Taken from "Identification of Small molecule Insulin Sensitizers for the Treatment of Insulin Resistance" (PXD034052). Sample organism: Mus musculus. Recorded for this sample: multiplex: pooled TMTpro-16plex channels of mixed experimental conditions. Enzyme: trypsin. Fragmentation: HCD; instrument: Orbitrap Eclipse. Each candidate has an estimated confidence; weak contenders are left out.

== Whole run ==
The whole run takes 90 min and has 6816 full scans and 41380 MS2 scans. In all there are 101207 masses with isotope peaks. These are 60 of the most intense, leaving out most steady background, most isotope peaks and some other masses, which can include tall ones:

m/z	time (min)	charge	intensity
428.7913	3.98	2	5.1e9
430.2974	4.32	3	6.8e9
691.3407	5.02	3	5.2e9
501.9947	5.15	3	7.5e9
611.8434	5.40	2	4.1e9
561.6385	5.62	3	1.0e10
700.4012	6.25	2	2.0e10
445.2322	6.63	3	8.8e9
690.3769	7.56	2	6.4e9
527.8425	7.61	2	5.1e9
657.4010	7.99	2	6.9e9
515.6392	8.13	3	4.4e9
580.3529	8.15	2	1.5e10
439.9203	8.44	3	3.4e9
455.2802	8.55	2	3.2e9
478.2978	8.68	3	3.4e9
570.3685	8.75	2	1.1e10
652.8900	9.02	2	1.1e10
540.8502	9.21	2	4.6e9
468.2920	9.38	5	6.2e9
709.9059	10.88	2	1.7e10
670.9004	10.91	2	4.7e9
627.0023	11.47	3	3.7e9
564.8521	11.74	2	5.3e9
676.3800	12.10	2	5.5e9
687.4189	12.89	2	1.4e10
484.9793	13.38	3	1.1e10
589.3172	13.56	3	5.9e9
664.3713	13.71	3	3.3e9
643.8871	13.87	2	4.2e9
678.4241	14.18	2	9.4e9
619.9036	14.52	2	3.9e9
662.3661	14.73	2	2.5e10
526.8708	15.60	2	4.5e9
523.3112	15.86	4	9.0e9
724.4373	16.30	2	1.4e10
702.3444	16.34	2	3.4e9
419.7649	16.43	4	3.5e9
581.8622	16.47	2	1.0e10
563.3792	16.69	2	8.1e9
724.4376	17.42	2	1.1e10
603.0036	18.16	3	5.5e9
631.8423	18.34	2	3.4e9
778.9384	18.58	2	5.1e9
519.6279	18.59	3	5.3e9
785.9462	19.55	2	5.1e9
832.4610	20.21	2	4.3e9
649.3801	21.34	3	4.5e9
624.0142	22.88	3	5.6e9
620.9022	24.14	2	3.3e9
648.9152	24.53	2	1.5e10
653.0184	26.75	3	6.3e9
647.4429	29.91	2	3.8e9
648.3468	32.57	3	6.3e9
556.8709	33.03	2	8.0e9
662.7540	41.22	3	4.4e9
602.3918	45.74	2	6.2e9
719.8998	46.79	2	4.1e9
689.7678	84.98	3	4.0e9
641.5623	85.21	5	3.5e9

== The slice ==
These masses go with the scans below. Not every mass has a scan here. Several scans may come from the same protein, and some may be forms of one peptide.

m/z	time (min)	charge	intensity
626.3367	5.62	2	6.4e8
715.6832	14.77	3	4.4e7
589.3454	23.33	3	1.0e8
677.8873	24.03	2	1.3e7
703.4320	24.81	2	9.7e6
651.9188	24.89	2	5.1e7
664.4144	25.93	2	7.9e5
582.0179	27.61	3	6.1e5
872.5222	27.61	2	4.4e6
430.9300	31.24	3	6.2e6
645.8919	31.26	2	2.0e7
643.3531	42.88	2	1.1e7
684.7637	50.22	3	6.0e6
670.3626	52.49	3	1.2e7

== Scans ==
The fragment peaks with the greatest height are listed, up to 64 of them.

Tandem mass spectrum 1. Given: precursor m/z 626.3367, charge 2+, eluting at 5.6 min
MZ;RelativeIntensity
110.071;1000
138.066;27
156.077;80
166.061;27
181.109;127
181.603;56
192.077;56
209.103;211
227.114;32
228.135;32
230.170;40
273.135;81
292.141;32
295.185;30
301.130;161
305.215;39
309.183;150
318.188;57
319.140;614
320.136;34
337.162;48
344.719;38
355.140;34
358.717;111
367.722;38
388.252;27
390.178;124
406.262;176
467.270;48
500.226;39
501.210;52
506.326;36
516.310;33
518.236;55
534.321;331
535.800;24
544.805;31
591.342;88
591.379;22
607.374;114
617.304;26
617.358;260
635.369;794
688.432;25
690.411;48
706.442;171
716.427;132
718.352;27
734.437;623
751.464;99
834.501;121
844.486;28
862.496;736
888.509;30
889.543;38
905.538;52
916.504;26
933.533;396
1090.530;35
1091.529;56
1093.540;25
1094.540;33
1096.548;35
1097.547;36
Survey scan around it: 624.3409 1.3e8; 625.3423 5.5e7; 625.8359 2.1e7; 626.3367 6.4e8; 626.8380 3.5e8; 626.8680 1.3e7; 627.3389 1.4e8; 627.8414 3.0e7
Proposed sequence: [+304.2071]-TQTVQAHY - 99%
Source protein: Alpha-2-macroglobulin (A2M, Q7SIH1, Bos taurus), a common contaminant
Annotated peaks: H immonium = 110.071 | int AH-CO = 181.109 | int AH = 209.103 | int VQ = 228.135 | y2-H2O = 301.130 | tag ion = 305.215 | y2 = 319.140 | int QAH = 337.162 | y3 = 390.178 | b1 = 406.262 | y4-H2O = 500.226 | y4-NH3 = 501.210 | a2 = 506.326 | b2-H2O = 516.310 | y4 = 518.236 | b2 = 534.321 | b7^2 = 535.800 | a3 = 607.374 | y5 = 617.304 | b3-H2O = 617.358 | b3 = 635.369 | a4 = 706.442 | b4-H2O = 716.427 | y6 = 718.352 | b4 = 734.437 | a5 = 834.501 | b5-H2O = 844.486 | b5 = 862.496 | a6 = 905.538 | b6-NH3 = 916.504 | b6 = 933.533

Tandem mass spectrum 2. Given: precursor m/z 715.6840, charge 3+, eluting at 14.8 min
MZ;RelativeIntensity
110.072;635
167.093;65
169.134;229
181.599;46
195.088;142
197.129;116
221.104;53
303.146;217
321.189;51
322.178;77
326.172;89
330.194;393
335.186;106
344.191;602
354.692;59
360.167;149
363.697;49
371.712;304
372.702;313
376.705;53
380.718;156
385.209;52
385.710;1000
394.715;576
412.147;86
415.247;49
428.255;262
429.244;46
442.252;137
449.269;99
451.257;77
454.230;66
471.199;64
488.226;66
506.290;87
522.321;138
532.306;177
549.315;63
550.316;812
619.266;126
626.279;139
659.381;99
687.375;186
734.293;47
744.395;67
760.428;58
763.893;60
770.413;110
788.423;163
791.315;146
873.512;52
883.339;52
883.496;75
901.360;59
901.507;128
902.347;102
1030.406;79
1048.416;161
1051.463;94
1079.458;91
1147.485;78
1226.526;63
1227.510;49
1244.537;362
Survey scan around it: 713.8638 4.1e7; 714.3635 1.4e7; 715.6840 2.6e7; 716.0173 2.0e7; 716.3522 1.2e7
Proposed sequence: [+304.2071]-SGTHTLPVEQGDMQGHF - 99%
Source protein: Alpha-2-macroglobulin (A2M, Q7SIH1, Bos taurus), a common contaminant
Annotated peaks: H immonium = 110.072 | int GH-CO = 167.093 | int PV-CO = 169.134 | int GH = 195.088 | int PV = 197.129 | y2 = 303.146 | int PVE = 326.172 | b4-H2O^2 = 335.186 | b4^2 = 344.191 | y3 = 360.167 | b5-H2O^2 = 385.710 | b5^2 = 394.715 | b6-H2O^2 = 442.252 | b2 = 449.269 | b6^2 = 451.257 | int PVEQ = 454.230 | y4-NH3 = 471.199 | y4 = 488.226 | a3 = 522.321 | b3-H2O = 532.306 | b8^2 = 549.315 | b3 = 550.316 | y5 = 619.266 | int PVEQGD = 626.279 | a4 = 659.381 | b4 = 687.375 | y6 = 734.293 | a5 = 760.428 | b12^2 = 763.893 | b5-H2O = 770.413 | b5 = 788.423 | y7 = 791.315 | a6 = 873.512 | b6-H2O = 883.496 | y8-H2O = 901.360 | b6 = 901.507 | y8-NH3 = 902.347 | y9-H2O = 1030.406 | y9 = 1048.416 | y10 = 1147.485 | y11-H2O = 1226.526 | y11-NH3 = 1227.510 | y11 = 1244.537

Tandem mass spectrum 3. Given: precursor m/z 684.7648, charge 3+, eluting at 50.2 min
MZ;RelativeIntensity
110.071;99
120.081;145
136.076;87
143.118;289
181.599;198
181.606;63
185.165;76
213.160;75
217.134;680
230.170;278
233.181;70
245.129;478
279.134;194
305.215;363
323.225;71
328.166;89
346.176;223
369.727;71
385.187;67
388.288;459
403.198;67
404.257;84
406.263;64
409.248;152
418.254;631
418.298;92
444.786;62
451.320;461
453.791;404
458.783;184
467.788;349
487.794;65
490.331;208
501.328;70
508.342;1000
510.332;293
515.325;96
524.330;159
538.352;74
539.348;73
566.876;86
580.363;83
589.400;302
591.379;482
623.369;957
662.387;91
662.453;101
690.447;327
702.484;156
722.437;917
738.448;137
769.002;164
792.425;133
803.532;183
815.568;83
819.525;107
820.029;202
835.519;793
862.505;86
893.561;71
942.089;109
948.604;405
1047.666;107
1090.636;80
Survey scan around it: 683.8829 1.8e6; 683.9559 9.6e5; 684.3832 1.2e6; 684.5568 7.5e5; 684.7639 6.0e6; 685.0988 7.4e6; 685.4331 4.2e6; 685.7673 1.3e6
Proposed sequence: GIPFTGK[+304.2071]VLLVDGK[+304.2071] - 99%
Source protein: Alpha-2-macroglobulin (A2M, Q7SIH1, Bos taurus), a common contaminant
Annotated peaks: F immonium = 120.081 | a2 = 143.118 | tag ion = 305.215 | int PFT-H2O = 328.166 | int PFT = 346.176 | int PFTG = 403.198 | y1 = 451.320 | y2-H2O = 490.331 | y2 = 508.342 | int GK[+304.2071]V = 589.400 | int TGK[+304.2071] = 591.379 | y3 = 623.369 | int TGK[+304.2071]V = 690.447 | int GK[+304.2071]VL = 702.484 | y4 = 722.437 | int FTGK[+304.2071] = 738.448 | y9^2 = 769.002 | y10^2 = 819.525 | y10^2 iso1 = 820.029 | y5 = 835.519 | y6 = 948.604 | y7 = 1047.666

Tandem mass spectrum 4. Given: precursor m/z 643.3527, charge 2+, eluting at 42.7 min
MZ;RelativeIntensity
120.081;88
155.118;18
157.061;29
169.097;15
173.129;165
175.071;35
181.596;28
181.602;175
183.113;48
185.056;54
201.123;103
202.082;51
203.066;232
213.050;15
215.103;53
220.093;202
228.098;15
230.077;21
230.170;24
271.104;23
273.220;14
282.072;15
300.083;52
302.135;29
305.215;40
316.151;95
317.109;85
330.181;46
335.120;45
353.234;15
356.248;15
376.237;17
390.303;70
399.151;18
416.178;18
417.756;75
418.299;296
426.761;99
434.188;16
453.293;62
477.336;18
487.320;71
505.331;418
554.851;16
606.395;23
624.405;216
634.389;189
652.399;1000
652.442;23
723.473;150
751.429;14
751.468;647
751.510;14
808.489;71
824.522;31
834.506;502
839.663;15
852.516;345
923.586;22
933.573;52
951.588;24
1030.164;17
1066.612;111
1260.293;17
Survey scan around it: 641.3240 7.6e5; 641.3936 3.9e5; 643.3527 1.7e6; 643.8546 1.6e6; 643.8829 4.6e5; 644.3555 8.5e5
Proposed sequence: [+304.2071]-LSFVTVDSN - 99%
Source protein: Alpha-2-macroglobulin (A2M, Q7SIH1, Bos taurus), a common contaminant
Annotated peaks: F immonium = 120.081 | int VT-CO = 173.129 | int VT-H2O = 183.113 | int VT = 201.123 | y2-H2O = 202.082 | y2-NH3 = 203.066 | int VD = 215.103 | y2 = 220.093 | int VDS = 302.135 | tag ion = 305.215 | int TVD = 316.151 | y3-H2O = 317.109 | y3 = 335.120 | a1 = 390.303 | y4-H2O = 416.178 | b1 = 418.299 | y4 = 434.188 | a2 = 477.336 | b2-H2O = 487.320 | b2 = 505.331 | a3 = 624.405 | b3-H2O = 634.389 | b3 = 652.399 | a4 = 723.473 | b4 = 751.468 | a5 = 824.522 | b5-H2O = 834.506 | b5 = 852.516 | a6 = 923.586 | b6-H2O = 933.573 | b6 = 951.588 | b7 = 1066.612

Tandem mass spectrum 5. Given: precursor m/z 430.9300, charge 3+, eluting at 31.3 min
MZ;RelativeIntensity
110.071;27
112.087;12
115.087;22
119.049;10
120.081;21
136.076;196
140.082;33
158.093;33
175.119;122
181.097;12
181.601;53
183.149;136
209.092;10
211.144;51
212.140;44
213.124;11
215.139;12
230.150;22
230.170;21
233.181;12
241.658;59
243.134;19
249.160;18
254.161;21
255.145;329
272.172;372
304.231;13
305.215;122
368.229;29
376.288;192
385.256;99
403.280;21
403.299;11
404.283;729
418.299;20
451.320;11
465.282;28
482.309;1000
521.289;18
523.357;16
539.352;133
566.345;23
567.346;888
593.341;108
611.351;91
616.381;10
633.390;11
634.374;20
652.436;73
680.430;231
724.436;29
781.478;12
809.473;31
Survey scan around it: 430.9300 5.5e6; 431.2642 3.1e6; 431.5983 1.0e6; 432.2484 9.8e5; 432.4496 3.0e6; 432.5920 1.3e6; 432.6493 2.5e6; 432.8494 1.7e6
Proposed sequence: [+304.2071]-VYLEPLPR - 99%
Source protein: Alpha-2-macroglobulin (A2M, Q7SIH1, Bos taurus), a common contaminant
Annotated peaks: R-NH3 immonium = 112.087 | Y immonium = 136.076 | y1-NH3 = 158.093 | y1 = 175.119 | int PL-CO = 183.149 | int PL = 211.144 | int LE-CO = 215.139 | y4^2 = 241.658 | int LE = 243.134 | y2-H2O = 254.161 | y2-NH3 = 255.145 | y2 = 272.172 | tag ion = 305.215 | y3-NH3 = 368.229 | a1 = 376.288 | y3 = 385.256 | b1 = 404.283 | y4-NH3 = 465.282 | y4 = 482.309 | a2 = 539.352 | b2 = 567.346 | y5-H2O = 593.341 | y5 = 611.351 | a3 = 652.436 | b3 = 680.430 | y6 = 724.436 | a4 = 781.478 | b4 = 809.473

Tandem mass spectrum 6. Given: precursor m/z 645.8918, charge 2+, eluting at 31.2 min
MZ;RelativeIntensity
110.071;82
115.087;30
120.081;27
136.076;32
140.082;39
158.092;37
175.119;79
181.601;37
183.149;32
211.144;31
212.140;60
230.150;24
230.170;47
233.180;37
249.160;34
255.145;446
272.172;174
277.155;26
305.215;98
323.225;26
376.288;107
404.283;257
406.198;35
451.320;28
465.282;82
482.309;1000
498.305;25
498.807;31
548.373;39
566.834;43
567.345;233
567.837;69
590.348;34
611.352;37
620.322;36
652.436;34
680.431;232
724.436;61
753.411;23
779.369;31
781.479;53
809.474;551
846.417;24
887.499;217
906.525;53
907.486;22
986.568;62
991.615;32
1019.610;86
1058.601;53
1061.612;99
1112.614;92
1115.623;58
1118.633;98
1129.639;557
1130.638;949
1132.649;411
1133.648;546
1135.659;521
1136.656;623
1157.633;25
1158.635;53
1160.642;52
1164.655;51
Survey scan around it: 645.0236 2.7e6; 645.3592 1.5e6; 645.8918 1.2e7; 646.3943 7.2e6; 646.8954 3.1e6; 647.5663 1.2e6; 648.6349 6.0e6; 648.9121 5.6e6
Same neutral mass as scan 5, at another charge and at about the same time. Shared peaks include scan 5's b2, b3, b4, y1, y2, y4, y5 and y6.
Proposed sequence: [+304.2071]-VYLEPLPR - 99%
Source protein: Alpha-2-macroglobulin (A2M, Q7SIH1, Bos taurus), a common contaminant
Annotated peaks: Y immonium = 136.076 | y1-NH3 = 158.092 | y1 = 175.119 | int PL-CO = 183.149 | int PL = 211.144 | int YL-CO = 249.160 | y2-NH3 = 255.145 | y2 = 272.172 | int YL = 277.155 | tag ion = 305.215 | a1 = 376.288 | b1 = 404.283 | int YLE = 406.198 | y4-NH3 = 465.282 | y4 = 482.309 | b2 = 567.345 | y5 = 611.352 | a3 = 652.436 | b3 = 680.431 | y6 = 724.436 | a4 = 781.479 | b4 = 809.474 | y7 = 887.499 | b5 = 906.525 | a6 = 991.615 | b6 = 1019.610

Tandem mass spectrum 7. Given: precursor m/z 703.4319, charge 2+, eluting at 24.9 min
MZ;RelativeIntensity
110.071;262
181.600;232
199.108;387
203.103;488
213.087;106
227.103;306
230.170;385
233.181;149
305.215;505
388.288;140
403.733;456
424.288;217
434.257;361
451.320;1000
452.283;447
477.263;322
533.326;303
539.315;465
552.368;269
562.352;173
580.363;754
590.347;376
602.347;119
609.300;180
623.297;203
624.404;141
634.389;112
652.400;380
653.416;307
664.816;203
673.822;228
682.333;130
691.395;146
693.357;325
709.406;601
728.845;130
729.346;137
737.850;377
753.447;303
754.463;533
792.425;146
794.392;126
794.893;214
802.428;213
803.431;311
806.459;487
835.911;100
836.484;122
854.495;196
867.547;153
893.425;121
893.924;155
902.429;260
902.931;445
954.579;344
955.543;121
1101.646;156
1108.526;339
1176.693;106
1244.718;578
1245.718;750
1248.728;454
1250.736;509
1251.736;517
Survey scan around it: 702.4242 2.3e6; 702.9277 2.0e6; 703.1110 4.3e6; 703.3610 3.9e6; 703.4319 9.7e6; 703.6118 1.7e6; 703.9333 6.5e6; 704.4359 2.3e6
Proposed sequence: [+304.2071]-FSITTTK[+304.2071] - 99%
Source protein: Alpha-2-macroglobulin (A2M, Q7SIH1, Bos taurus), a common contaminant
Annotated peaks: tag ion = 305.215 | a1 = 424.288 | y1 = 451.320 | b1 = 452.283 | b2 = 539.315 | y2 = 552.368 | a3 = 624.404 | b3-H2O = 634.389 | b3 = 652.400 | y3 = 653.416 | b4 = 753.447 | y4 = 754.463 | b5-H2O = 836.484 | b5 = 854.495 | y5 = 867.547 | y6 = 954.579 | b6 = 955.543

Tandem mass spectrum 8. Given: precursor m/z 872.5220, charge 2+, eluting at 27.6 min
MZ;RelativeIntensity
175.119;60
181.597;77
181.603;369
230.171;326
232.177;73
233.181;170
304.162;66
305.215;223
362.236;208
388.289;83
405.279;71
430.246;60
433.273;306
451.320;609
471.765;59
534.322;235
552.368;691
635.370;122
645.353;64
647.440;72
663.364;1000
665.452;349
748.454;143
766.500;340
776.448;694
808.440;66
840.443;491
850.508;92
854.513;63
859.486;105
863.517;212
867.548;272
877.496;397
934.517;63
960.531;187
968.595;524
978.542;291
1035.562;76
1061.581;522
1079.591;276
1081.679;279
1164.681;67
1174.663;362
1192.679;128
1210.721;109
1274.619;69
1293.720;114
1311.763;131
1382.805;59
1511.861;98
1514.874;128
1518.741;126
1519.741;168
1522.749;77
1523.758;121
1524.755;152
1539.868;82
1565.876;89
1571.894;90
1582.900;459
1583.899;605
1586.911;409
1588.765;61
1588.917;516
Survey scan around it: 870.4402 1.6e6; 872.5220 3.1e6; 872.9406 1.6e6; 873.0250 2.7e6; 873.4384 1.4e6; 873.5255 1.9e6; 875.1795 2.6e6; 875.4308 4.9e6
Proposed sequence: [+304.2071]-GATEITTTITK[+304.2071] - 99%
Source protein: Alpha-2-macroglobulin (A2M, Q7SIH1, Bos taurus), a common contaminant
Annotated peaks: tag ion = 305.215 | b1 = 362.236 | a2 = 405.279 | b2 = 433.273 | y1 = 451.320 | b3 = 534.322 | y2 = 552.368 | a4 = 635.370 | b4-H2O = 645.353 | y3-H2O = 647.440 | b4 = 663.364 | y3 = 665.452 | a5 = 748.454 | y4 = 766.500 | b5 = 776.448 | b6-H2O = 859.486 | prec-H2O^2 = 863.517 | y5 = 867.548 | b6 = 877.496 | b7-H2O = 960.531 | y6 = 968.595 | b7 = 978.542 | b8-H2O = 1061.581 | b8 = 1079.591 | y7 = 1081.679 | a9 = 1164.681 | b9-H2O = 1174.663 | b9 = 1192.679 | y8 = 1210.721 | b10 = 1293.720 | y9 = 1311.763 | y10 = 1382.805

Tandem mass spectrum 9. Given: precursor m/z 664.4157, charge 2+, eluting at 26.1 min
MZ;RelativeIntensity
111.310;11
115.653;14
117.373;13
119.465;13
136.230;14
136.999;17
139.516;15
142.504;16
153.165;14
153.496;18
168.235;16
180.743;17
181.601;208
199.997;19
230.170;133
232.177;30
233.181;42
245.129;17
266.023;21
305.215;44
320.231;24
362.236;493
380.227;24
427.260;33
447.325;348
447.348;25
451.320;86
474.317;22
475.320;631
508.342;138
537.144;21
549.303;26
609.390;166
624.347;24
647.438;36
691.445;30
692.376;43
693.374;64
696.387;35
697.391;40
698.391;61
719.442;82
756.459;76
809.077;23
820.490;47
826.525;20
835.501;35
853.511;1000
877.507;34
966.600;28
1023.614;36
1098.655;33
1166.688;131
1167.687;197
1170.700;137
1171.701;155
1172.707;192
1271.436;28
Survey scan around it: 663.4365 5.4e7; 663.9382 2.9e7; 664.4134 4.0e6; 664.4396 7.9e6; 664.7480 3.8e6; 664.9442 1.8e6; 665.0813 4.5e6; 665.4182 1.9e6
Proposed sequence: [+304.2071]-GIPFTGK[+304.2071] - 98%
Source protein: Alpha-2-macroglobulin (A2M, Q7SIH1, Bos taurus), a common contaminant
Annotated peaks: int PF = 245.129 | tag ion = 305.215 | b1 = 362.236 | y5^2 = 427.260 | a2 = 447.325 | y1 = 451.320 | b2 = 475.320 | y2 = 508.342 | y3 = 609.390 | a4 = 691.445 | b4 = 719.442 | y4 = 756.459 | b5 = 820.490 | y5-H2O = 835.501 | y5 = 853.511 | b6 = 877.507 | y6 = 966.600

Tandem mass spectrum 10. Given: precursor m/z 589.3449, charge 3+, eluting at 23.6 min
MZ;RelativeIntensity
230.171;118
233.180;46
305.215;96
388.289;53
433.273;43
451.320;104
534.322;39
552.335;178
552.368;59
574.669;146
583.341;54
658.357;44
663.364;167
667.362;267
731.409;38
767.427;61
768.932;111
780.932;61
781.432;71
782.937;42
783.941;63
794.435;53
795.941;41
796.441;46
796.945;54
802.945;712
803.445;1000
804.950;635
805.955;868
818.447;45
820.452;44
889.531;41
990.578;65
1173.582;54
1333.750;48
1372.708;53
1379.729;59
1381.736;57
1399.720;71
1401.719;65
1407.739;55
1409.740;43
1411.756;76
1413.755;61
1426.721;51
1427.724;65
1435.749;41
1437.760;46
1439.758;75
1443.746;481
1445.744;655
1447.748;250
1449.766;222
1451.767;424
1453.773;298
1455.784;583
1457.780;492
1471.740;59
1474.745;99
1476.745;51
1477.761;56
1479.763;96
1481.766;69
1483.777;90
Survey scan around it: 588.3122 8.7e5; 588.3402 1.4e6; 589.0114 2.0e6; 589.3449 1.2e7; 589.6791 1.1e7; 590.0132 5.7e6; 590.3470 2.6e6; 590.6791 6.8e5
Proposed sequence: no peptide assigned

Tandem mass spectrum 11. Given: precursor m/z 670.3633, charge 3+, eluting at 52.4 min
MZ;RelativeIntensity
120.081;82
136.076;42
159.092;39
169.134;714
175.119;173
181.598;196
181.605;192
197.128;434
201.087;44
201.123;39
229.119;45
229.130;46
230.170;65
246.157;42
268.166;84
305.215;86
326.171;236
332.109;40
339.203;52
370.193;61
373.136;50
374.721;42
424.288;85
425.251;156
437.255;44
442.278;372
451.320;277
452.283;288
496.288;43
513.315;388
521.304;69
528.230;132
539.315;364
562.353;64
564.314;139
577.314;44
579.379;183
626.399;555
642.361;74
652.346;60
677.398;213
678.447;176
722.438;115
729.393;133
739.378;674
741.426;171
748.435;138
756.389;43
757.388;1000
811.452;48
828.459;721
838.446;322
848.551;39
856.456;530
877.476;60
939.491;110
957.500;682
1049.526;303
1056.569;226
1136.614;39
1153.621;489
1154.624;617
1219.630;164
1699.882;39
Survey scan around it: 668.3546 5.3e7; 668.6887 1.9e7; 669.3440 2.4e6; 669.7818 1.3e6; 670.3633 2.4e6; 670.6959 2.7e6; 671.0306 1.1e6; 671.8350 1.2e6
Proposed sequence: [+304.2071]-FSMSVPVESDIAPVAR - 99%
Source protein: Alpha-2-macroglobulin (A2M, Q7SIH1, Bos taurus), a common contaminant
Annotated peaks: F immonium = 120.081 | int VP-CO = 169.134 | y1 = 175.119 | int VP = 197.128 | int VE-CO = 201.123 | int VE = 229.119 | y2-NH3 = 229.130 | y2 = 246.157 | int APV = 268.166 | tag ion = 305.215 | int PVE = 326.171 | int ESD = 332.109 | int APVA = 339.203 | a1 = 424.288 | y4-NH3 = 425.251 | y4 = 442.278 | b1 = 452.283 | y5-NH3 = 496.288 | y5 = 513.315 | b2-H2O = 521.304 | int PVESD = 528.230 | b2 = 539.315 | y11^2 = 577.314 | y6 = 626.399 | a3 = 642.361 | b3-H2O = 652.346 | a4 = 729.393 | b4-H2O = 739.378 | y7 = 741.426 | b4 = 757.388 | y8 = 828.459 | b5-H2O = 838.446 | b5 = 856.456 | y9-H2O = 939.491 | y9 = 957.500 | y10 = 1056.569 | y11 = 1153.621 | y11 iso1 = 1154.624

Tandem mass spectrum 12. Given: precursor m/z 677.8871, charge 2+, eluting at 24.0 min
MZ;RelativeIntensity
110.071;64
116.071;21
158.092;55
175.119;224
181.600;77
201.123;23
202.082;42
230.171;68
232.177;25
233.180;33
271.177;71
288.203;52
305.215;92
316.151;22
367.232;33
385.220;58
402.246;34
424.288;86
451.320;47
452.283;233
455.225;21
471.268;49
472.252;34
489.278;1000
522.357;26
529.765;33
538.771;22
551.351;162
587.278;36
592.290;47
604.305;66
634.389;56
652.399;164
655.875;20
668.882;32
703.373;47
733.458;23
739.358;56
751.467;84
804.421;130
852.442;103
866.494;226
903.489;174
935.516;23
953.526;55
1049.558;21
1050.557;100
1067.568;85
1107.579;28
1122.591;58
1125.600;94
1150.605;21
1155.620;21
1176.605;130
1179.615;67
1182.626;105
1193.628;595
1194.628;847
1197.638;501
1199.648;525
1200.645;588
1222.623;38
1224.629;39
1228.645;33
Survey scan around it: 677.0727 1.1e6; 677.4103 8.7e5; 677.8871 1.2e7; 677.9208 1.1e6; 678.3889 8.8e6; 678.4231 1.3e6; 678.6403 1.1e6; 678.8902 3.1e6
Proposed sequence: [+304.2071]-FVTVDSNLR - 99%
Source protein: Alpha-2-macroglobulin (A2M, Q7SIH1, Bos taurus), a common contaminant
Annotated peaks: y1-NH3 = 158.092 | y1 = 175.119 | int VT = 201.123 | int SN = 202.082 | y2-NH3 = 271.177 | y2 = 288.203 | tag ion = 305.215 | int TVD = 316.151 | y3-NH3 = 385.220 | y3 = 402.246 | a1 = 424.288 | b1 = 452.283 | y4-H2O = 471.268 | y4-NH3 = 472.252 | y4 = 489.278 | b2 = 551.351 | y5-NH3 = 587.278 | y5 = 604.305 | b3-H2O = 634.389 | b3 = 652.399 | prec-H2O^2 = 668.882 | y6 = 703.373 | b4-H2O = 733.458 | b4 = 751.467 | y7 = 804.421 | b5 = 866.494 | y8 = 903.489 | b6-H2O = 935.516 | b6 = 953.526 | b7-H2O = 1049.558 | b7 = 1067.568

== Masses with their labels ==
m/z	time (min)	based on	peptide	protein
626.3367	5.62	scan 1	[+304.2071]-TQTVQAHY	A2M of Bos taurus, a contaminant
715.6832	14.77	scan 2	[+304.2071]-SGTHTLPVEQGDMQGHF	A2M of Bos taurus, a contaminant
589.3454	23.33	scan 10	unassigned	-
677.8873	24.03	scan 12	[+304.2071]-FVTVDSNLR	A2M of Bos taurus, a contaminant
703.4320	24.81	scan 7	[+304.2071]-FSITTTK[+304.2071]	A2M of Bos taurus, a contaminant
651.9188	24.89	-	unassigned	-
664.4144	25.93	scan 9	[+304.2071]-GIPFTGK[+304.2071]	A2M of Bos taurus, a contaminant
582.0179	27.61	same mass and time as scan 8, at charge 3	[+304.2071]-GATEITTTITK[+304.2071]	A2M of Bos taurus, a contaminant
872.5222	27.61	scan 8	[+304.2071]-GATEITTTITK[+304.2071]	A2M of Bos taurus, a contaminant
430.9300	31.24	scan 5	[+304.2071]-VYLEPLPR	A2M of Bos taurus, a contaminant
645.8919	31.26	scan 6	[+304.2071]-VYLEPLPR	A2M of Bos taurus, a contaminant
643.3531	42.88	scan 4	[+304.2071]-LSFVTVDSN	A2M of Bos taurus, a contaminant
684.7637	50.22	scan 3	GIPFTGK[+304.2071]VLLVDGK[+304.2071]	A2M of Bos taurus, a contaminant
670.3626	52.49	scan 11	[+304.2071]-FSMSVPVESDIAPVAR	A2M of Bos taurus, a contaminant

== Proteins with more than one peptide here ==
- Scans 1, 2, 3, 4, 5, 6, 7, 8, 9, 11 and 12: 10 peptides of Alpha-2-macroglobulin (A2M, Q7SIH1, Bos taurus), a common contaminant. These scans cover residues 339-360, 362-375, 407-413, 459-466, 473-480 and 508-539 of its 1510 residues.